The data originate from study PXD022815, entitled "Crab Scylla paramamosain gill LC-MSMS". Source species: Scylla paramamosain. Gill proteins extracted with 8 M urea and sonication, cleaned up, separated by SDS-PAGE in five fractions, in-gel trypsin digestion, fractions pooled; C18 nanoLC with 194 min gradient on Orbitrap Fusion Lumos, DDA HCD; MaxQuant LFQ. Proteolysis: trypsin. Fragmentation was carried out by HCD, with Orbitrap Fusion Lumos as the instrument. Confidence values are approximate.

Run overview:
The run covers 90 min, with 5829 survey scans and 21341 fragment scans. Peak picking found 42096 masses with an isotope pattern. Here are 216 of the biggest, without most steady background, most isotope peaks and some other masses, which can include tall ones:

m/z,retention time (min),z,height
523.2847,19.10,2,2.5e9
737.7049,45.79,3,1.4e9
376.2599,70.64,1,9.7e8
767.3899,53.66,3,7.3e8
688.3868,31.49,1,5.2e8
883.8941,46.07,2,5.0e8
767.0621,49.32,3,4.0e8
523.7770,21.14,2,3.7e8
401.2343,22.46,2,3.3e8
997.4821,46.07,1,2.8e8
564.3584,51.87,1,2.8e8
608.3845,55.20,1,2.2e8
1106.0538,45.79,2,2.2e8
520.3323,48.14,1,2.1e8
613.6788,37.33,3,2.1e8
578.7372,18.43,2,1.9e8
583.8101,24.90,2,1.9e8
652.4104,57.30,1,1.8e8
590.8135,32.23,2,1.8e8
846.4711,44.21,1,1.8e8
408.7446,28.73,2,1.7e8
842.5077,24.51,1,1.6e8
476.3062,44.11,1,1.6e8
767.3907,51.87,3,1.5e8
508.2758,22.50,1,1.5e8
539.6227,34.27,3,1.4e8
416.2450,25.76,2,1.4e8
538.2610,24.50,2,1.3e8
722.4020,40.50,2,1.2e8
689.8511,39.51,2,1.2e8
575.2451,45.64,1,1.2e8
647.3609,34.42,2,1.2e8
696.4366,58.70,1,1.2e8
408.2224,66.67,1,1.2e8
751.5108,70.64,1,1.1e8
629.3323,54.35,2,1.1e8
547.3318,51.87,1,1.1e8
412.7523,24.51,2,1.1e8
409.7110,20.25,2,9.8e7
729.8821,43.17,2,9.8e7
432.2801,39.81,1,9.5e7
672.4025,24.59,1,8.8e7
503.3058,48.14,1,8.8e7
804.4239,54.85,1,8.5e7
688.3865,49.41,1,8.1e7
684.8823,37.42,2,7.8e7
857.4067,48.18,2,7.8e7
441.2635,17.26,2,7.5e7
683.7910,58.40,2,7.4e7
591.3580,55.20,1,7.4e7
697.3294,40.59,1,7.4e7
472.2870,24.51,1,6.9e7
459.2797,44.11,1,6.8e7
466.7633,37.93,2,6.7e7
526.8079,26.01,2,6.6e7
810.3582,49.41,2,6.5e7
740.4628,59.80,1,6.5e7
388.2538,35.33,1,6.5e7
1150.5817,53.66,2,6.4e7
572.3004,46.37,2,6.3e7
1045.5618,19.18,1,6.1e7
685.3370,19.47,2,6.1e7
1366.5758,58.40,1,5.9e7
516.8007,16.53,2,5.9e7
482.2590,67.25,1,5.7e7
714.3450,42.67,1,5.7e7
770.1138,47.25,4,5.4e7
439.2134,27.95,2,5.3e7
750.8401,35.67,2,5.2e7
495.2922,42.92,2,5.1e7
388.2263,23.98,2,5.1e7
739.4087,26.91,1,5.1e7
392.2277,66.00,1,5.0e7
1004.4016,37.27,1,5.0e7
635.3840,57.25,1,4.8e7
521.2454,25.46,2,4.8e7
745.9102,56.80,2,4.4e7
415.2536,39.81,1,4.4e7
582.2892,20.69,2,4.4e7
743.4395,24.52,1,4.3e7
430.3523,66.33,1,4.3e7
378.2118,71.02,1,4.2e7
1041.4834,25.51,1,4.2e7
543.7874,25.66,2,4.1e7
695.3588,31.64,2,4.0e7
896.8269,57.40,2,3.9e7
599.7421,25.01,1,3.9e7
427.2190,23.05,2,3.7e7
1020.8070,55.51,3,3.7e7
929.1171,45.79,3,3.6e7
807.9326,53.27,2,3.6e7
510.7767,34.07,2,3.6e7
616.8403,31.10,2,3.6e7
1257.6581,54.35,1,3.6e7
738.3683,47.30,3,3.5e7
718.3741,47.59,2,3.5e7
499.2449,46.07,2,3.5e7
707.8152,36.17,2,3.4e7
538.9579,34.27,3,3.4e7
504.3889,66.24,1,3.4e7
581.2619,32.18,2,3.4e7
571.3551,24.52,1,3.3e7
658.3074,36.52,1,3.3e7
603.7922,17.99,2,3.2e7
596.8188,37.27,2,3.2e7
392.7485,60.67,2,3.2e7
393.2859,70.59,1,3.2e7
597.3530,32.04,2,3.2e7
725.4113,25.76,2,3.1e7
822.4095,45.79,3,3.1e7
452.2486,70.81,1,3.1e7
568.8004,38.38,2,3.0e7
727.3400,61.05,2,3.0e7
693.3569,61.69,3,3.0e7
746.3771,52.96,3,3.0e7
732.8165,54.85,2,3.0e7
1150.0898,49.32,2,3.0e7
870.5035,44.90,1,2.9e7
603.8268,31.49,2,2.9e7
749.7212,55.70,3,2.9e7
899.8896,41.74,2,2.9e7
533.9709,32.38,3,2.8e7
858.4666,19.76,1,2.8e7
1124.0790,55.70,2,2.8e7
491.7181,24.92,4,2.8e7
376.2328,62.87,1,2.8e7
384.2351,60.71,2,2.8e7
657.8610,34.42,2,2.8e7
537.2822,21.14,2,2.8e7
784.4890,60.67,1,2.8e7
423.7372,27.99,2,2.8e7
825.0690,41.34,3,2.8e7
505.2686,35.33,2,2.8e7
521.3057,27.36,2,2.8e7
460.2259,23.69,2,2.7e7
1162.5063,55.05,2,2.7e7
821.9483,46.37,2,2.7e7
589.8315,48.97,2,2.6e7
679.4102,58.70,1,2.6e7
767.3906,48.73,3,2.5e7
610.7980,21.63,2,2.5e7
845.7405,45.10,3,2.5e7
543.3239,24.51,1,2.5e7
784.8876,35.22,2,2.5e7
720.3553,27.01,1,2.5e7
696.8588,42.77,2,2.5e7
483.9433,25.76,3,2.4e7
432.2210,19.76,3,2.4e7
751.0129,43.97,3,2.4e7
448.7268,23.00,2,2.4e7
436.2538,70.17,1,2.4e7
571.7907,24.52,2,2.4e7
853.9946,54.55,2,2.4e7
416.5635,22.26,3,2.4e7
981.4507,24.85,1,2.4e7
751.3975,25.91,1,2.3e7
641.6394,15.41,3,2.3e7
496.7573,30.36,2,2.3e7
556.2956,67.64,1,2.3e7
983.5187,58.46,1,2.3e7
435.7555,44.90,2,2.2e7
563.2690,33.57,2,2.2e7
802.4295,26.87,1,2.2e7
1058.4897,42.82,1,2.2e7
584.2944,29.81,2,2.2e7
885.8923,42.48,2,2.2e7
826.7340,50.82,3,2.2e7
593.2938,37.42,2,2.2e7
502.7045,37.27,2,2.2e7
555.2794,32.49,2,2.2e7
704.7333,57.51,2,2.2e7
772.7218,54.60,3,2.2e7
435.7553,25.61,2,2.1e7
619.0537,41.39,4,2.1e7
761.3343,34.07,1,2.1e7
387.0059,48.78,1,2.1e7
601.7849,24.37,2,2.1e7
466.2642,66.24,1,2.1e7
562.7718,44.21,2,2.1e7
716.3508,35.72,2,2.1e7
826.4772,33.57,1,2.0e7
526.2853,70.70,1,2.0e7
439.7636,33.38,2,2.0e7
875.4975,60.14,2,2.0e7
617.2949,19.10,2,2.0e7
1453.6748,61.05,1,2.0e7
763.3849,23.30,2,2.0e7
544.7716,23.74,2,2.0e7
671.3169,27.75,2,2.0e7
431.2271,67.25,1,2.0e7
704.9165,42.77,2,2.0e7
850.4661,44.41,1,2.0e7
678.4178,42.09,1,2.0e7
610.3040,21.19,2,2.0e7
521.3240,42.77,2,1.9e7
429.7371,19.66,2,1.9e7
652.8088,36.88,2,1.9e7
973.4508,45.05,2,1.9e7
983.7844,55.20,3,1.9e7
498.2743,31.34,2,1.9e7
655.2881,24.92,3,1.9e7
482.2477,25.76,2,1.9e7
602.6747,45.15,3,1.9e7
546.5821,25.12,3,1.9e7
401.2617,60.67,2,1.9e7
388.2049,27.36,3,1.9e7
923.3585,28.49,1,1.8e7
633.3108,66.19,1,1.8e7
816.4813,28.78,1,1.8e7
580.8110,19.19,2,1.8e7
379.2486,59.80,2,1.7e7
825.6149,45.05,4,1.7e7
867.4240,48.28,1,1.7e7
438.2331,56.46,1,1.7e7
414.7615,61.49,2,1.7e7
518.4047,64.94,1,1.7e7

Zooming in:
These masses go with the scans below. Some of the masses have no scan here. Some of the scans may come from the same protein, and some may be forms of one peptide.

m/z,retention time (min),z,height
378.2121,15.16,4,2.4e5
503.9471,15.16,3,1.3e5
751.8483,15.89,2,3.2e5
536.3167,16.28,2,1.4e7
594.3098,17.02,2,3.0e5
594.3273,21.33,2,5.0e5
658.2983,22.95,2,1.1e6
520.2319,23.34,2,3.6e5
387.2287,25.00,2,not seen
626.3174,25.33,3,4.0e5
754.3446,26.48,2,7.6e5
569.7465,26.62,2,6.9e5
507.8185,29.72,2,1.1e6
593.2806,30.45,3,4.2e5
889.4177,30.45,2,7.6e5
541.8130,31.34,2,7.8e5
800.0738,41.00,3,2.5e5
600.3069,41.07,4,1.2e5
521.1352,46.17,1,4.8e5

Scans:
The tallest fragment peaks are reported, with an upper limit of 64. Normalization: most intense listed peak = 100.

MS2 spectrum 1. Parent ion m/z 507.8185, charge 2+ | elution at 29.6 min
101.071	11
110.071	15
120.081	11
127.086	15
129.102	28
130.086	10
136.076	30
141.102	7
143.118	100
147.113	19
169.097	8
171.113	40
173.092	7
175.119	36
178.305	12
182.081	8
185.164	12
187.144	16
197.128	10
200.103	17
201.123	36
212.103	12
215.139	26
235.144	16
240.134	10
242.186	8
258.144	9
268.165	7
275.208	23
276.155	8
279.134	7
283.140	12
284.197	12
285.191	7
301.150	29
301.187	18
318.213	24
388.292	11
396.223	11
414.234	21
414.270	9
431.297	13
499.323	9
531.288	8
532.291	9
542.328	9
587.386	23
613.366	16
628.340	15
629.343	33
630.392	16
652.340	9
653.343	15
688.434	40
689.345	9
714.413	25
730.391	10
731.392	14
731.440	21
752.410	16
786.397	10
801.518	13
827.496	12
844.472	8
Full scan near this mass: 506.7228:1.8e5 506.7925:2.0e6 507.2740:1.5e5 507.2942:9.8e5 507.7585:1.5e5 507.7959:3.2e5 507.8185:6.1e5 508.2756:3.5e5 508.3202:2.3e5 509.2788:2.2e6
Top hit: GLLTAQIK(carb)K (confidence 0.90)
Identified fragments:
| m/z | ion |
|---|---|
| 101.071 | imm Q |
| 129.102 | y1-H2O |
| 130.086 | y1-NH3 |
| 143.118 | a2 |
| 147.113 | y1 |
| 171.113 | b2 |
| 283.140 | TAQ-H2O internal |
| 284.197 | b3 |
| 301.150 | TAQ internal |
| 301.187 | y2-NH3 |
| 318.213 | y2 |
| 414.234 | LTAQ internal |
| 414.270 | y3-NH3 |
| 431.297 | y3 |
| 542.328 | y4-NH3 |
| 613.366 | y5-NH3 |
| 630.392 | y5 |
| 714.413 | y6-NH3 |
| 731.440 | y6 |
| 827.496 | y7-NH3 |

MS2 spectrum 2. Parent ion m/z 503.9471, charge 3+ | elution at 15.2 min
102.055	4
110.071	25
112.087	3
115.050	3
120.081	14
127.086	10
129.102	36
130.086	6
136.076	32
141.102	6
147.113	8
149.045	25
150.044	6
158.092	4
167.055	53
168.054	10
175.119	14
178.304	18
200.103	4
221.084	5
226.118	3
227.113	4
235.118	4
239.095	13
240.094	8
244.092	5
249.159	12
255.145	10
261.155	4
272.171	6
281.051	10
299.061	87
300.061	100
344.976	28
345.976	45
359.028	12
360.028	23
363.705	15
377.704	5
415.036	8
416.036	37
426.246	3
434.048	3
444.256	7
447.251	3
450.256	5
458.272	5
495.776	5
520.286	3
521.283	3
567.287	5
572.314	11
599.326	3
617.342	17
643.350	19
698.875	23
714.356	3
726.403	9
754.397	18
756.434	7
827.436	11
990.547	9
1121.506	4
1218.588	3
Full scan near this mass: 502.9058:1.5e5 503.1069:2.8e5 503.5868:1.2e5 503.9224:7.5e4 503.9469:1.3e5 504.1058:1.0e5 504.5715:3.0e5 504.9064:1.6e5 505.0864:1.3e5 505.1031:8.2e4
Top hit: LYSRPHLAQATPR (confidence 0.99)
Identified fragments:
| m/z | ion |
|---|---|
| 110.071 | imm H |
| 112.087 | imm R-NH3 |
| 136.076 | imm Y |
| 158.092 | y1-NH3 |
| 175.119 | y1 |
| 249.159 | a2 |
| 255.145 | y2-NH3 |
| 272.171 | y2 |
| 377.704 | b6 2+ |
| 426.246 | y4-H2O |
| 444.256 | y4 |
| 447.251 | y8 2+ |
| 495.776 | y9 2+ |
| 520.286 | b4 |
| 572.314 | y5 |
| 599.326 | b5-H2O |
| 617.342 | b5 |
| 643.350 | y6 |
| 698.875 | y12 2+ |
| 726.403 | a6 |
| 754.397 | b6 |
| 756.434 | y7 |
| 990.547 | y9 |

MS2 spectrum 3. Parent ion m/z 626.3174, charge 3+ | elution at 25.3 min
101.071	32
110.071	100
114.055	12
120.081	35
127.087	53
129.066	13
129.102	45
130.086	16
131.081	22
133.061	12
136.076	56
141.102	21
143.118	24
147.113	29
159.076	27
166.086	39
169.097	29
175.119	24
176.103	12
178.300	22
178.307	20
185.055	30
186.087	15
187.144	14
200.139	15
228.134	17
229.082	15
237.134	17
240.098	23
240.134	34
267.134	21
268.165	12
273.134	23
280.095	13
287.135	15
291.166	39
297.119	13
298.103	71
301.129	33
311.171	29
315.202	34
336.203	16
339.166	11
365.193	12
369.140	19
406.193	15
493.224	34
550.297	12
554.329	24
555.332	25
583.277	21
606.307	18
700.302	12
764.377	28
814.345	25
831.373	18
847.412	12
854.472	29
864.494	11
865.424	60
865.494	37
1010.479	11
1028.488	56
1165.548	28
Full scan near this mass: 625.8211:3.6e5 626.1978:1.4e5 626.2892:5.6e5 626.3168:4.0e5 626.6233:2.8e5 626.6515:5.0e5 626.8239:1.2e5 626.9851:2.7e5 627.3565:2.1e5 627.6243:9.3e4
Top hit: TGQQVVVHYTGTLSDGSK (confidence 0.99)
Identified fragments:
| m/z | ion |
|---|---|
| 101.071 | imm Q |
| 110.071 | imm H |
| 129.102 | y1-H2O |
| 130.086 | y1-NH3 |
| 131.081 | a2 |
| 136.076 | imm Y |
| 147.113 | y1 |
| 159.076 | b2 |
| 287.135 | b3 |
| 291.166 | y3 |
| 336.203 | VVH internal |
| 406.193 | y4 |
| 493.224 | y5 |
| 583.277 | y11 2+ |
| 606.307 | y6 |
| 764.377 | y8 |
| 847.412 | y9-H2O |
| 865.424 | y9 |
| 1010.479 | y10-H2O |
| 1028.488 | y10 |
| 1165.548 | y11 |

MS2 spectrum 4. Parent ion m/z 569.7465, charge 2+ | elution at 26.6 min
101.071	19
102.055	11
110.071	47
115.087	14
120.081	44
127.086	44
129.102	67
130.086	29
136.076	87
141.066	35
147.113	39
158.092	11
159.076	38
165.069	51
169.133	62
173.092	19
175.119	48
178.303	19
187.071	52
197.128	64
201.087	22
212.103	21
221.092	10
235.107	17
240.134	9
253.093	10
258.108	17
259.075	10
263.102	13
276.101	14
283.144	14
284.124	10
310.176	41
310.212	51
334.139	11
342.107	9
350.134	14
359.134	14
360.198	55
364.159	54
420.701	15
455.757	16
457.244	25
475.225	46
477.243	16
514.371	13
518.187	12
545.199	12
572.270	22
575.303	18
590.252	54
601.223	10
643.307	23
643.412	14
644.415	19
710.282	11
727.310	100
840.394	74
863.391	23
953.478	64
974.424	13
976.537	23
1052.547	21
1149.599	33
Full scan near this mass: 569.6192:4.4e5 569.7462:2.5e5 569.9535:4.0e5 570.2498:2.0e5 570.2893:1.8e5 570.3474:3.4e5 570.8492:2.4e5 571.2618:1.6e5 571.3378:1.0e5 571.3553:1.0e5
Top hit: M(ox)QGYADFYK (confidence 0.99)
Identified fragments:
| m/z | ion |
|---|---|
| 101.071 | imm Q |
| 120.081 | imm F |
| 129.102 | y1-H2O |
| 130.086 | y1-NH3 |
| 136.076 | imm Y |
| 147.113 | y1 |
| 212.103 | b2-CH4SO |
| 259.075 | b2-NH3 |
| 276.101 | b2 |
| 310.176 | y2 |
| 457.244 | y3 |
| 572.270 | y4 |
| 643.307 | y5 |
| 863.391 | y7 |
| 974.424 | y8-NH3 |

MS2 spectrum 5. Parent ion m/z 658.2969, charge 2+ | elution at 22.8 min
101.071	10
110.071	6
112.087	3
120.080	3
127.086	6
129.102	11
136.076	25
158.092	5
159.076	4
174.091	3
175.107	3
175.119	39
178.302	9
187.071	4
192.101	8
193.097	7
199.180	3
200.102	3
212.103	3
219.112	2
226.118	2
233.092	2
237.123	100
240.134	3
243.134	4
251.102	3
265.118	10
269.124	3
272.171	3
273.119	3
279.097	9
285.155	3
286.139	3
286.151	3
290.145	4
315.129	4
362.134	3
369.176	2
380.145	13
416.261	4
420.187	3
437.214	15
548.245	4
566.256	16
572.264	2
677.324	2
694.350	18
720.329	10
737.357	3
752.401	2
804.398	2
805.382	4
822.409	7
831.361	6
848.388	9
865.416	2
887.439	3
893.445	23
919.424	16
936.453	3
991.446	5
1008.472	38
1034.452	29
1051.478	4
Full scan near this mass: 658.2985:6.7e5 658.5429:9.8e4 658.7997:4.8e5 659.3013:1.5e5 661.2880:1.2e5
Top hit: TYDAQK(carb)EFDR (confidence 0.35); (carb)-TYDAQKEFDR (confidence 0.10); something else (confidence 0.55)
Too few site-determining ions to place the modification firmly.
Identified fragments, taking the likeliest candidate:
| m/z | ion |
|---|---|
| 101.071 | imm Q |
| 112.087 | imm R-NH3 |
| 120.080 | imm F |
| 136.076 | imm Y |
| 158.092 | y1-NH3 |
| 159.076 | DA-CO internal |
| 175.119 | y1 |
| 187.071 | DA internal |
| 200.102 | AQ internal |
| 237.123 | a2 |
| 251.102 | YD-CO internal |
| 265.118 | b2 |
| 273.119 | y2-NH3 |
| 279.097 | YD internal |
| 290.145 | y2 |
| 315.129 | DAQ internal |
| 362.134 | b3-H2O |
| 380.145 | b3 |
| 420.187 | y3-NH3 |
| 437.214 | y3 |
| 548.245 | y4-H2O |
| 566.256 | y4 |
| 720.329 | y5-NH3 |
| 737.357 | y5 |
| 848.388 | y6-NH3 |
| 865.416 | y6 |
| 919.424 | y7-NH3 |
| 936.453 | y7 |
| 1034.452 | y8-NH3 |
| 1051.478 | y8 |

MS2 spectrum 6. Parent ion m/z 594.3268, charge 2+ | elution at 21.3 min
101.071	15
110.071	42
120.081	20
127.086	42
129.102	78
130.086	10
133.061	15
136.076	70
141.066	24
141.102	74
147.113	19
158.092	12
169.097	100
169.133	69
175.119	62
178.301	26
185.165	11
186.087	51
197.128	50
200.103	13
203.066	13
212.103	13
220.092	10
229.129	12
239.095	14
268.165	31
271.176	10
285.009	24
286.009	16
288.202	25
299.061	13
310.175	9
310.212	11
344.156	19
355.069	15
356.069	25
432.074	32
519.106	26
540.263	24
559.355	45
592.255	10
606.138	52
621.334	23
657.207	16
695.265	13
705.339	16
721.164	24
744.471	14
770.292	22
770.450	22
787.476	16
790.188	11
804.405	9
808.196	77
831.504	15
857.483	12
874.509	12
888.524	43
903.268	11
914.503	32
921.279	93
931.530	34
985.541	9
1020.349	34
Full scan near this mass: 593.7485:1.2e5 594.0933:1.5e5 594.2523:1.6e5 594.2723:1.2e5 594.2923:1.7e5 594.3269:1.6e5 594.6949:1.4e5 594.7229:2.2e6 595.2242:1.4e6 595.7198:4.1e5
Top hit: GGAAGSGK(carb)SAILR (confidence 0.90)
Identified fragments:
| m/z | ion |
|---|---|
| 158.092 | a3 |
| 175.119 | y1 |
| 186.087 | b3 |
| 271.176 | y2-NH3 |
| 288.202 | y2 |
| 559.355 | y5 |
| 770.450 | y7-NH3 |
| 787.476 | y7 |
| 857.483 | y8-NH3 |
| 874.509 | y8 |
| 914.503 | y9-NH3 |
| 931.530 | y9 |
| 985.541 | y10-NH3 |

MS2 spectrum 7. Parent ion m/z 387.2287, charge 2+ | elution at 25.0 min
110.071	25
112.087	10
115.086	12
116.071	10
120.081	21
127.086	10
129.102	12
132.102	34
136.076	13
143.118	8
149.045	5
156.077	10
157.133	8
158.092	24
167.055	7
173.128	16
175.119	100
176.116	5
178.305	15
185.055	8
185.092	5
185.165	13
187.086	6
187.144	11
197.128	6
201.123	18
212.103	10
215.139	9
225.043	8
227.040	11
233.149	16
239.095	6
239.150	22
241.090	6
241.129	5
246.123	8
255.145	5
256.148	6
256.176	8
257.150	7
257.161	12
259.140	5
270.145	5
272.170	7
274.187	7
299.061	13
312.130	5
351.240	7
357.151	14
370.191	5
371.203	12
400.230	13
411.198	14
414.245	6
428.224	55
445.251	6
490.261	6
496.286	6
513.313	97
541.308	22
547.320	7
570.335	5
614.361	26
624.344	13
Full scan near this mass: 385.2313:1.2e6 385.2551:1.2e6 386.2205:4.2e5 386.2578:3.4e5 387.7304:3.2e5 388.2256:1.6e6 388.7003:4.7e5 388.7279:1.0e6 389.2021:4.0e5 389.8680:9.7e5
Top hit: VRDGITL (confidence 0.95)
Identified fragments:
| m/z | ion |
|---|---|
| 112.087 | imm R-NH3 |
| 132.102 | y1 |
| 215.139 | y2-H2O |
| 233.149 | y2 |
| 239.150 | b2-NH3 |
| 256.176 | b2 |
| 371.203 | b3 |
| 400.230 | a4 |
| 411.198 | b4-NH3 |
| 428.224 | b4 |
| 513.313 | a5 |
| 541.308 | b5 |
| 624.344 | b6-H2O |

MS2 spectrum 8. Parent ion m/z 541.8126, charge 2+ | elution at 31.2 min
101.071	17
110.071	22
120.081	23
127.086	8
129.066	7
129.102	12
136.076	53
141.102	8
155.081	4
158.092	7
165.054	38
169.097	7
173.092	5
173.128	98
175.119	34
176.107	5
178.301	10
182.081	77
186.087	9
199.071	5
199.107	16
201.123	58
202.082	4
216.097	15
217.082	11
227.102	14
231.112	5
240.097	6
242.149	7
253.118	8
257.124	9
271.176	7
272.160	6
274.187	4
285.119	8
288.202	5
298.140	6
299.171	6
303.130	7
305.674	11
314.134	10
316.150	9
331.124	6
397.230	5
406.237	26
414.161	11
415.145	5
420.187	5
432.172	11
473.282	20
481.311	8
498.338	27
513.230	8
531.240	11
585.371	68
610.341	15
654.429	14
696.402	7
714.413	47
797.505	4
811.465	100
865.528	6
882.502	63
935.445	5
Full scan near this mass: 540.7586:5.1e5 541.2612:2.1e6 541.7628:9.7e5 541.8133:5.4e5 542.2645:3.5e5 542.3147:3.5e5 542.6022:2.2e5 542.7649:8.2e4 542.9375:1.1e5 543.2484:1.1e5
Top hit: TVAPESPLLR (confidence 0.99)
Identified fragments:
| m/z | ion |
|---|---|
| 141.102 | AP-CO internal |
| 158.092 | y1-NH3 |
| 169.097 | AP internal |
| 173.128 | a2 |
| 175.119 | y1 |
| 199.071 | ES-H2O internal |
| 199.107 | PE-CO internal |
| 201.123 | b2 |
| 217.082 | ES internal |
| 227.102 | PE internal |
| 271.176 | y2-NH3 |
| 272.160 | b3 |
| 288.202 | y2 |
| 298.140 | APE internal |
| 314.134 | PES internal |
| 397.230 | y7-H2O 2+ |
| 406.237 | y7 2+ |
| 481.311 | y4-NH3 |
| 498.338 | y4 |
| 585.371 | y5 |
| 696.402 | y6-H2O |
| 714.413 | y6 |
| 811.465 | y7 |
| 882.502 | y8 |

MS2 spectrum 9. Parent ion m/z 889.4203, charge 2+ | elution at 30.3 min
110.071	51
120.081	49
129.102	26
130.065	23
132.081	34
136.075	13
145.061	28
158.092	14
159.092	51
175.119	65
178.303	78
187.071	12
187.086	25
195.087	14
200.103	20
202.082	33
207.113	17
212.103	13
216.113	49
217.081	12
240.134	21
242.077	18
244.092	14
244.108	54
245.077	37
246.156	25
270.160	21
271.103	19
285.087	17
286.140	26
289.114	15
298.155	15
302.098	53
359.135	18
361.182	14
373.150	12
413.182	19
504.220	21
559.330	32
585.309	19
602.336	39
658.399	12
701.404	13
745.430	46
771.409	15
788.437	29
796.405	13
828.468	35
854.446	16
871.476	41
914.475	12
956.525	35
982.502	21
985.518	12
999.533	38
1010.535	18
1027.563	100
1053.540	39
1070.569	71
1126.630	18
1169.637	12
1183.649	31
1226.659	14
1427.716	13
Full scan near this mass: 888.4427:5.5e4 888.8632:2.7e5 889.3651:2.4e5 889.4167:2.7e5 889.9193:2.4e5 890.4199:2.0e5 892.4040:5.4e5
Top hit: GWDEGVAQM(ox)SVGQK(carb)AR (confidence 0.40); something else (confidence 0.60)
Identified fragments:
| m/z | ion |
|---|---|
| 158.092 | y1-NH3 |
| 159.092 | imm W |
| 175.119 | y1 |
| 216.113 | a2 |
| 244.108 | b2 |
| 246.156 | y2 |
| 286.140 | EGV internal |
| 302.098 | DEG internal |
| 359.135 | b3 |
| 585.309 | y5-NH3 |
| 602.336 | y5 |
| 701.404 | y6 |
| 771.409 | y7-NH3 |
| 788.437 | y7 |
| 871.476 | y8-CH4SO |
| 999.533 | y9-CH4SO |
| 1070.569 | y10-CH4SO |
| 1169.637 | y11-CH4SO |
| 1226.659 | y12-CH4SO |

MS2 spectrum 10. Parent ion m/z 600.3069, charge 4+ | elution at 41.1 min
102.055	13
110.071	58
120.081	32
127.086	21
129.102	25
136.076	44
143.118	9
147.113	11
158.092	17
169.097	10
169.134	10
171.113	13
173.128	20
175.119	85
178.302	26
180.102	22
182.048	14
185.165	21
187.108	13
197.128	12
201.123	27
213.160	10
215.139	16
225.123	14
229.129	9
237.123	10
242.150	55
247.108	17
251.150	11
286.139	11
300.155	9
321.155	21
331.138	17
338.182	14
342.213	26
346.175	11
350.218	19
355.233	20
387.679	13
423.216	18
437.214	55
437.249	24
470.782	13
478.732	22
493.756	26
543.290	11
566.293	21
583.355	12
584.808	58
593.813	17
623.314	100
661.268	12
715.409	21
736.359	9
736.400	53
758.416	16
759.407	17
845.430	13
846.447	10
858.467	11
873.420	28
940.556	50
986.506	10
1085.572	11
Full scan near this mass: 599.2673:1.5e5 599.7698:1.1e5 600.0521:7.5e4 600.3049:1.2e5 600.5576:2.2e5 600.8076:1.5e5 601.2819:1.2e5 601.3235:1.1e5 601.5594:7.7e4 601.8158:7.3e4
Top hit: VLHEAEGHIVTVETM(ox)LGEVYR (confidence 0.99)
Identified fragments:
| m/z | ion |
|---|---|
| 102.055 | imm E |
| 110.071 | imm H |
| 136.076 | imm Y |
| 143.118 | LG-CO internal |
| 158.092 | y1-NH3 |
| 171.113 | LG internal |
| 173.128 | VT-CO internal |
| 175.119 | y1 |
| 185.165 | a2 |
| 201.123 | VT internal |
| 213.160 | b2 |
| 251.150 | LH internal |
| 286.139 | GEV internal |
| 300.155 | LGE internal |
| 321.155 | y2-NH3 |
| 338.182 | y2 |
| 350.218 | b3 |
| 437.214 | b8 2+ |
| 437.249 | y3 |
| 493.756 | b9 2+ |
| 543.290 | b10 2+ |
| 566.293 | y4 |
| 584.808 | b11-H2O 2+ |
| 593.813 | b11 2+ |
| 623.314 | y5 |
| 736.359 | b7 |
| 736.400 | y6 |
| 845.430 | a8 |
| 873.420 | b8 |
| 986.506 | b9 |
| 1085.572 | b10 |

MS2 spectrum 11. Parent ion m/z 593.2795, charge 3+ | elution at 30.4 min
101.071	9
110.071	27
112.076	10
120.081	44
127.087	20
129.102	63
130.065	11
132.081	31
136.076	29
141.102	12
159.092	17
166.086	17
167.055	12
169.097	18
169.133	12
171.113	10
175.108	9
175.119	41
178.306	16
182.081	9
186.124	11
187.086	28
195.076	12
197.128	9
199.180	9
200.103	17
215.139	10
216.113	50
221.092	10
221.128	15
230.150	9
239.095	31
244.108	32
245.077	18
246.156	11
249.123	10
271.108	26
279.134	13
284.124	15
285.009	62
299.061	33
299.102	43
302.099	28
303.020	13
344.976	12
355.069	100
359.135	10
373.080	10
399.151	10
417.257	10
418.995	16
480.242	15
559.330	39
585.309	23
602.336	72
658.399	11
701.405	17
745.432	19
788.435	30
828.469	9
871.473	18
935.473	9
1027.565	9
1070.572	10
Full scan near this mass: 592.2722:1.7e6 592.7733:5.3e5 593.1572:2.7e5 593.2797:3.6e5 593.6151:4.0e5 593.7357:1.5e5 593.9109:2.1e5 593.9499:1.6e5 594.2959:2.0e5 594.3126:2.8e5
Top hit: GWDEGVAQM(ox)SVGQK(carb)AR (confidence 0.90)
Identified fragments:
| m/z | ion |
|---|---|
| 101.071 | imm Q |
| 159.092 | imm W |
| 175.119 | y1 |
| 216.113 | a2 |
| 244.108 | b2 |
| 246.156 | y2 |
| 302.099 | DEG internal |
| 359.135 | b3 |
| 417.257 | y3 |
| 585.309 | y5-NH3 |
| 602.336 | y5 |
| 701.405 | y6 |
| 788.435 | y7 |
| 871.473 | y8-CH4SO |
| 935.473 | y8 |
| 1070.572 | y10-CH4SO |

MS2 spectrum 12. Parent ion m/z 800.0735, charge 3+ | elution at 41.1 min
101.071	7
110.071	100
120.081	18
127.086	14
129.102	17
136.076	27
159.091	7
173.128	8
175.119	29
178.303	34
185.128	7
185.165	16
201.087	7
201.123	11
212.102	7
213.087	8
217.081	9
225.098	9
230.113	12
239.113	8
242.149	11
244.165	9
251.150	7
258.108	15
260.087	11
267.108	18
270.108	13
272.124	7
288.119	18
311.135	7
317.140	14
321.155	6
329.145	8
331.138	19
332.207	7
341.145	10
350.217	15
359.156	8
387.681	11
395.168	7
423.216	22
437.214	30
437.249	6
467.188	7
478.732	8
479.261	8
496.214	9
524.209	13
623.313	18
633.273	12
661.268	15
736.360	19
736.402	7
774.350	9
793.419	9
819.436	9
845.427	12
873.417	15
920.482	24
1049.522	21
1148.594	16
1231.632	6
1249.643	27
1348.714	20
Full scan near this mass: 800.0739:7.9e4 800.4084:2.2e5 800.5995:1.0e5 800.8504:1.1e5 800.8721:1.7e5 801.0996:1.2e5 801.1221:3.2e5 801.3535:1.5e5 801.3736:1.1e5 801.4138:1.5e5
Same neutral mass as scan 10, in a different charge state and at about the same time. Shared peaks include scan 10's b3, b7, b8, b8 2+, y1, y3, y5 and y6.
Top hit: VLHEAEGHIVTVETM(ox)LGEVYR (confidence 0.90)
Identified fragments:
| m/z | ion |
|---|---|
| 110.071 | imm H |
| 136.076 | imm Y |
| 175.119 | y1 |
| 185.165 | a2 |
| 258.108 | AEG internal |
| 321.155 | y2-NH3 |
| 332.207 | b3-H2O |
| 350.217 | b3 |
| 395.168 | AEGH internal |
| 437.214 | b8 2+ |
| 437.249 | y3 |
| 467.188 | HEAE internal |
| 479.261 | b4 |
| 623.313 | y5 |
| 736.360 | b7 |
| 736.402 | y6 |
| 819.436 | y7-CH4SO |
| 845.427 | a8 |
| 873.417 | b8 |
| 920.482 | y8-CH4SO |
| 1049.522 | y9-CH4SO |
| 1148.594 | y10-CH4SO |
| 1249.643 | y11-CH4SO |
| 1348.714 | y12-CH4SO |

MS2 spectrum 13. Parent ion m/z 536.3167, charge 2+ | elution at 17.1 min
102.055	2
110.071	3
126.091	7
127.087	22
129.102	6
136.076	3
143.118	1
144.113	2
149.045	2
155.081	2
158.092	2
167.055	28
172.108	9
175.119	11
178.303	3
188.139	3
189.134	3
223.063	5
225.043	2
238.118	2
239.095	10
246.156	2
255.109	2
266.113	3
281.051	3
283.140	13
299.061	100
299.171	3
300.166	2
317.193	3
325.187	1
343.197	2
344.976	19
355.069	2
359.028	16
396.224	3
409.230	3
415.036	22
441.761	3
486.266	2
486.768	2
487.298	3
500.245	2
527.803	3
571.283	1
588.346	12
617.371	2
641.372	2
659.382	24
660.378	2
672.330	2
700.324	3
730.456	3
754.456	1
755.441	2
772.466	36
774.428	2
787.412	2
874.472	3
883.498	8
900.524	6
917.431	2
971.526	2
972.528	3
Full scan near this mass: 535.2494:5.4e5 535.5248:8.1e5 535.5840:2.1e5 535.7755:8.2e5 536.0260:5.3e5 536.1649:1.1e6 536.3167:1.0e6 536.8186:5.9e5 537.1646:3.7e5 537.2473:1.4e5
Top hit: RVEVGLTAAR (confidence 0.50); LERVGVTAAR (confidence 0.15); something else (confidence 0.35)
More than one sequence is compatible with the scan.
Identified fragments, taking the likeliest candidate:
| m/z | ion |
|---|---|
| 102.055 | imm E |
| 158.092 | y1-NH3 |
| 175.119 | y1 |
| 246.156 | y2 |
| 300.166 | y3-NH3 |
| 317.193 | y3 |
| 527.803 | parent-NH3 2+ |
| 588.346 | y6 |
| 755.441 | b7 |

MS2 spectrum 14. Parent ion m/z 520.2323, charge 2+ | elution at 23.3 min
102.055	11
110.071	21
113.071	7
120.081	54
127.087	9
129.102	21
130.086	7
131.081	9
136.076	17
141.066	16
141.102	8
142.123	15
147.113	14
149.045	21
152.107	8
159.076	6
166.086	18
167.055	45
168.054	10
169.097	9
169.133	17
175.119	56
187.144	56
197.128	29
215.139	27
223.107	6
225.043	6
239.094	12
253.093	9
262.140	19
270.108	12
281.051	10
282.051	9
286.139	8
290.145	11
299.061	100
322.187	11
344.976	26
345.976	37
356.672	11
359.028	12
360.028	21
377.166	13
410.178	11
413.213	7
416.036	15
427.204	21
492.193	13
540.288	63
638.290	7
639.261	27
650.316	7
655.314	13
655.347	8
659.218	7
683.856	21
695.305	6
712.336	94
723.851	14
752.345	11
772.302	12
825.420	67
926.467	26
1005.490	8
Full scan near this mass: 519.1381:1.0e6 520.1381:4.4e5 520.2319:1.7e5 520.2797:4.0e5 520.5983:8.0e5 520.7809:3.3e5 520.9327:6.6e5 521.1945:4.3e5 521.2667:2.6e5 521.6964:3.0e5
Top hit: GTEIFDDDK (confidence 0.99)
Identified fragments:
| m/z | ion |
|---|---|
| 102.055 | imm E |
| 120.081 | imm F |
| 129.102 | y1-H2O |
| 130.086 | y1-NH3 |
| 131.081 | a2 |
| 141.066 | b2-H2O |
| 147.113 | y1 |
| 159.076 | b2 |
| 262.140 | y2 |
| 270.108 | b3-H2O |
| 377.166 | y3 |
| 492.193 | y4 |
| 639.261 | y5 |
| 752.345 | y6 |

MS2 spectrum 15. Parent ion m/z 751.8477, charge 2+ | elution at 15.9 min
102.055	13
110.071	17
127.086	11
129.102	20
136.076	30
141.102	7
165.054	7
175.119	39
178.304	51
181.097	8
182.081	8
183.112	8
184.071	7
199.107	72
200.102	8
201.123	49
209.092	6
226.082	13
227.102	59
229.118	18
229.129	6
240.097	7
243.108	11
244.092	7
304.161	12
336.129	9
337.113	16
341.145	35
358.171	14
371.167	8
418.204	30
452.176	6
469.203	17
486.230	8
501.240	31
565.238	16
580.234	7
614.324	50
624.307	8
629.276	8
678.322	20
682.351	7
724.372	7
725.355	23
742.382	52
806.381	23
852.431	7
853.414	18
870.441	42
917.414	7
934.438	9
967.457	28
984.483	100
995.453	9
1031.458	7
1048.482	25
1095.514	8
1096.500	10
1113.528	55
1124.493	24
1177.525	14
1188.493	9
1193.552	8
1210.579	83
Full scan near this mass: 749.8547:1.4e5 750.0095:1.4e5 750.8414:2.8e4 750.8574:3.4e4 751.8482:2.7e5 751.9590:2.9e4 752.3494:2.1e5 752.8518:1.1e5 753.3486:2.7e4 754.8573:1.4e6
Top hit: VEPENQQLM(ox)NER (confidence 0.99)
Identified fragments:
| m/z | ion |
|---|---|
| 102.055 | imm E |
| 175.119 | y1 |
| 201.123 | a2 |
| 229.118 | b2 |
| 304.161 | y2 |
| 341.145 | PEN internal |
| 371.167 | NQQ internal |
| 418.204 | y3 |
| 469.203 | PENQ internal |
| 501.240 | y4-CH4SO |
| 565.238 | y4 |
| 614.324 | y5-CH4SO |
| 629.276 | y10-NH3 2+ |
| 678.322 | y5 |
| 742.382 | y6-CH4SO |
| 806.381 | y6 |
| 870.441 | y7-CH4SO |
| 917.414 | y7-NH3 |
| 934.438 | y7 |
| 984.483 | y8-CH4SO |
| 1031.458 | y8-NH3 |
| 1048.482 | y8 |
| 1113.528 | y9-CH4SO |
| 1177.525 | y9 |
| 1210.579 | y10-CH4SO |

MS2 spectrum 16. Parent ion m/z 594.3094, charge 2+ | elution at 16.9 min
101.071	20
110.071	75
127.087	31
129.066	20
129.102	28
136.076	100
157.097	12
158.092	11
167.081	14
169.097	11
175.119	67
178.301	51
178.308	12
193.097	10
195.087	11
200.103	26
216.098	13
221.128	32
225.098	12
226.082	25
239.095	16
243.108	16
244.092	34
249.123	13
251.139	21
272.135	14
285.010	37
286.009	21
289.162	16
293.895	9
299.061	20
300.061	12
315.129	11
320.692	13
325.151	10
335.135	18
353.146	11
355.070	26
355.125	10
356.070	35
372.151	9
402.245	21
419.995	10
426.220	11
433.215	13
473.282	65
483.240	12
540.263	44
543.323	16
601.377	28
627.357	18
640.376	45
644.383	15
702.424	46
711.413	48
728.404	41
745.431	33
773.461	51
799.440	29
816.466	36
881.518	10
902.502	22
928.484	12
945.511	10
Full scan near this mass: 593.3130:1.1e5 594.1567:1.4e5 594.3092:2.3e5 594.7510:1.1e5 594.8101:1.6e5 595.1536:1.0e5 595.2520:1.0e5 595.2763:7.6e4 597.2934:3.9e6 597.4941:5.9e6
Top hit: GANEATK(carb)ALNR (confidence 0.90)
Identified fragments:
| m/z | ion |
|---|---|
| 101.071 | a2 |
| 129.066 | b2 |
| 158.092 | y1-NH3 |
| 175.119 | y1 |
| 225.098 | b3-H2O |
| 226.082 | b3-NH3 |
| 243.108 | b3 |
| 272.135 | y2-NH3 |
| 289.162 | y2 |
| 315.129 | ANE internal |
| 355.125 | b4-NH3 |
| 372.151 | b4 |
| 402.245 | y3 |
| 473.282 | y4 |
| 627.357 | y5-NH3 |
| 644.383 | y5 |
| 728.404 | y6-NH3 |
| 745.431 | y6 |
| 799.440 | y7-NH3 |
| 816.466 | y7 |
| 928.484 | y8-NH3 |
| 945.511 | y8 |

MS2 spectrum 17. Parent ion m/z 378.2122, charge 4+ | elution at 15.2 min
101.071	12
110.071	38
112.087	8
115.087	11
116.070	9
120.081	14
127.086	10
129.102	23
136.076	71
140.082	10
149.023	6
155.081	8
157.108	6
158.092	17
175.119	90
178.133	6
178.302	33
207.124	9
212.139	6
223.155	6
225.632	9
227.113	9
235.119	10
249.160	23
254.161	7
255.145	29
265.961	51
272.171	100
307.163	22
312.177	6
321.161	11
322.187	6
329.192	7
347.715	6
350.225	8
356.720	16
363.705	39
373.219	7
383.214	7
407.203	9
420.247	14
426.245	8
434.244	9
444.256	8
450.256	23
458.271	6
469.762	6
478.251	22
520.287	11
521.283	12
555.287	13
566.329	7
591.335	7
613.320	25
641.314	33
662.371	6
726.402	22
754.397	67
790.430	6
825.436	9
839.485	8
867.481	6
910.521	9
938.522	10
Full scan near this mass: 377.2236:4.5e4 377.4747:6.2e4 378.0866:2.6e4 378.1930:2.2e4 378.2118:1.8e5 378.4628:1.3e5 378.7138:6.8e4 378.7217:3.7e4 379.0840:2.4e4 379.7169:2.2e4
The same neutral mass as scan 2, in a different charge state and at about the same time. Shared peaks include scan 2's b4, b6, y1, y2 and y4.
Top hit: LYSRPHLAQATPR (confidence 0.99)
Identified fragments:
| m/z | ion |
|---|---|
| 101.071 | imm Q |
| 110.071 | imm H |
| 112.087 | imm R-NH3 |
| 136.076 | imm Y |
| 157.108 | y1-H2O |
| 158.092 | y1-NH3 |
| 175.119 | y1 |
| 207.124 | PH-CO internal |
| 235.119 | PH internal |
| 249.160 | a2 |
| 254.161 | y2-H2O |
| 255.145 | y2-NH3 |
| 272.171 | y2 |
| 322.187 | HLA internal |
| 373.219 | y3 |
| 407.203 | YSR internal |
| 426.245 | y4-H2O |
| 434.244 | b7 2+ |
| 444.256 | y4 |
| 469.762 | b8 2+ |
| 478.251 | SRPH internal |
| 520.287 | b4 |
| 555.287 | y5-NH3 |
| 726.402 | a6 |
| 754.397 | b6 |
| 839.485 | a7 |
| 867.481 | b7 |
| 910.521 | a8 |
| 938.522 | b8 |

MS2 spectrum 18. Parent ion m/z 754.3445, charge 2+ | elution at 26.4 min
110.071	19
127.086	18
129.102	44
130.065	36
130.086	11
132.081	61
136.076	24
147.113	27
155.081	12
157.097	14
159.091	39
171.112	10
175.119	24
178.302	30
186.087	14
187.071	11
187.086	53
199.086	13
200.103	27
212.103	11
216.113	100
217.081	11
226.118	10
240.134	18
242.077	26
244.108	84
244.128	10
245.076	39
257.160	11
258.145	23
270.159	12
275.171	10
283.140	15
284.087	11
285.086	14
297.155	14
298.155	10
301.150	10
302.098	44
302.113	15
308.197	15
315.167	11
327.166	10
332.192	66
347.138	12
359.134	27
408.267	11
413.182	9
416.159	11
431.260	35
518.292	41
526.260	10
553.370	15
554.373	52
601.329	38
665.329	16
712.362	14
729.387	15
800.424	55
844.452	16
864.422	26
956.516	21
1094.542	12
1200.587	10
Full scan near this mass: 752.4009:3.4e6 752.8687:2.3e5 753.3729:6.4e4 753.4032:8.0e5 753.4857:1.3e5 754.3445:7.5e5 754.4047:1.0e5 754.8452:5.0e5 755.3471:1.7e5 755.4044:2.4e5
Compared with scan 11, this peptide measures about 270.14 Da lighter. The peaks in common include scan 11's b2 and b3. Moved by the same mass: scan 11's y3 to 147.113 (y1 here), y5 to 332.192 (y3 here), y6 to 431.260 (y4 here), y7 to 518.292 (y5 here), y8 to 665.329 (y6 here).
Top hit: GWDEGVAQM(ox)SVGQK (confidence 0.99)
Identified fragments:
| m/z | ion |
|---|---|
| 129.102 | y1-H2O |
| 130.086 | y1-NH3 |
| 147.113 | y1 |
| 159.091 | imm W |
| 216.113 | a2 |
| 226.118 | SVG-H2O internal |
| 244.108 | b2 |
| 244.128 | SVG internal |
| 257.160 | y2-H2O |
| 258.145 | y2-NH3 |
| 275.171 | y2 |
| 284.087 | DEG-H2O internal |
| 302.098 | DEG internal |
| 315.167 | y3-NH3 |
| 332.192 | y3 |
| 347.138 | AQM(ox) internal |
| 359.134 | b3 |
| 431.260 | y4 |
| 518.292 | y5 |
| 601.329 | y6-CH4SO |
| 665.329 | y6 |
| 729.387 | y7-CH4SO |
| 800.424 | y8-CH4SO |
| 864.422 | y8 |
| 956.516 | y10-CH4SO |
| 1200.587 | y12-CH4SO |

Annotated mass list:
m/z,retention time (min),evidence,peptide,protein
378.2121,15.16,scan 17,LYSRPHLAQATPR,Uncharacterized protein (A0AAW0UG36)
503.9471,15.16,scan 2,LYSRPHLAQATPR,Uncharacterized protein (A0AAW0UG36)
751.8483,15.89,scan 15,VEPENQQLM(ox)NER,Elongin-B (A0AAW0UR98)
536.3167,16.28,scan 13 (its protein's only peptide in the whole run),RVEVGLTAAR (uncertain),"Uncharacterized protein (A0AAW0TV62), if the peptide is right (rests on one peptide)"
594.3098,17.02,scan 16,GANEATK(carb)ALNR,H/ACA ribonucleoprotein complex subunit 2 (A0AAW0SZH6)
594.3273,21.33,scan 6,GGAAGSGK(carb)SAILR,Small nuclear ribonucleoprotein Sm D3 (A0AAW0UZ48)
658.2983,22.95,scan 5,TYDAQK(carb)EFDR (only a guess),"Mitochondrial cytochrome c oxidase subunit VIc/VIIs domain-containing protein (A0AAW0TAD9), if the peptide is right"
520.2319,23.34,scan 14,GTEIFDDDK,Elongin-B (A0AAW0UR98)
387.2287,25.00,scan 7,VRDGITL,Voltage-dependent anion-selective channel protein 3 (A0AAW0TLF0)
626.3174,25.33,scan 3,TGQQVVVHYTGTLSDGSK,peptidylprolyl isomerase (A0AAW0T1M4)
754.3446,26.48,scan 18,GWDEGVAQM(ox)SVGQK,peptidylprolyl isomerase (A0AAW0T1M4)
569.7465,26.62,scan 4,M(ox)QGYADFYK,Mitochondrial cytochrome c oxidase subunit VIc/VIIs domain-containing protein (A0AAW0TAD9)
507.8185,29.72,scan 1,GLLTAQIK(carb)K,Mitochondrial cytochrome c oxidase subunit VIc/VIIs domain-containing protein (A0AAW0TAD9)
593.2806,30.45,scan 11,GWDEGVAQM(ox)SVGQK(carb)AR,peptidylprolyl isomerase (A0AAW0T1M4)
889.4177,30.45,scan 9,GWDEGVAQM(ox)SVGQK(carb)AR (only a guess),"peptidylprolyl isomerase (A0AAW0T1M4), if the peptide is right"
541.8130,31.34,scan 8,TVAPESPLLR,Uncharacterized protein (A0AAW0UG36)
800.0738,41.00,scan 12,VLHEAEGHIVTVETM(ox)LGEVYR,Small nuclear ribonucleoprotein Sm D3 (A0AAW0UZ48)
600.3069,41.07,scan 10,VLHEAEGHIVTVETM(ox)LGEVYR,Small nuclear ribonucleoprotein Sm D3 (A0AAW0UZ48)
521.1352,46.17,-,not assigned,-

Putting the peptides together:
- Scans 1 and 4: 2 peptides of Mitochondrial cytochrome c oxidase subunit VIc/VIIs domain-containing protein (O3P69_009246, A0AAW0TAD9). These scans cover residues 44-52 and 77-85 of its 117 residues. Scan 5 may belong here too.
- Scans 2, 8 and 17: 2 peptides of Uncharacterized protein (O3P69_004555, A0AAW0UG36). These scans cover residues 81-93 and 119-128 of its 159 residues.
- Scans 3, 11 and 18: 3 peptides of peptidylprolyl isomerase (O3P69_008059, A0AAW0T1M4). These scans cover residues 19-36 and 59-74 of its 110 residues. Scan 9 may belong here too.
- Scans 6, 10 and 12: 2 peptides of Small nuclear ribonucleoprotein Sm D3 (O3P69_000141, A0AAW0UZ48). These scans cover residues 70-90 and 152-164 of its 189 residues.
- Scans 14 and 15: 2 peptides of Elongin-B (O3P69_000771, A0AAW0UR98). These scans cover residues 37-57 of its 117 residues.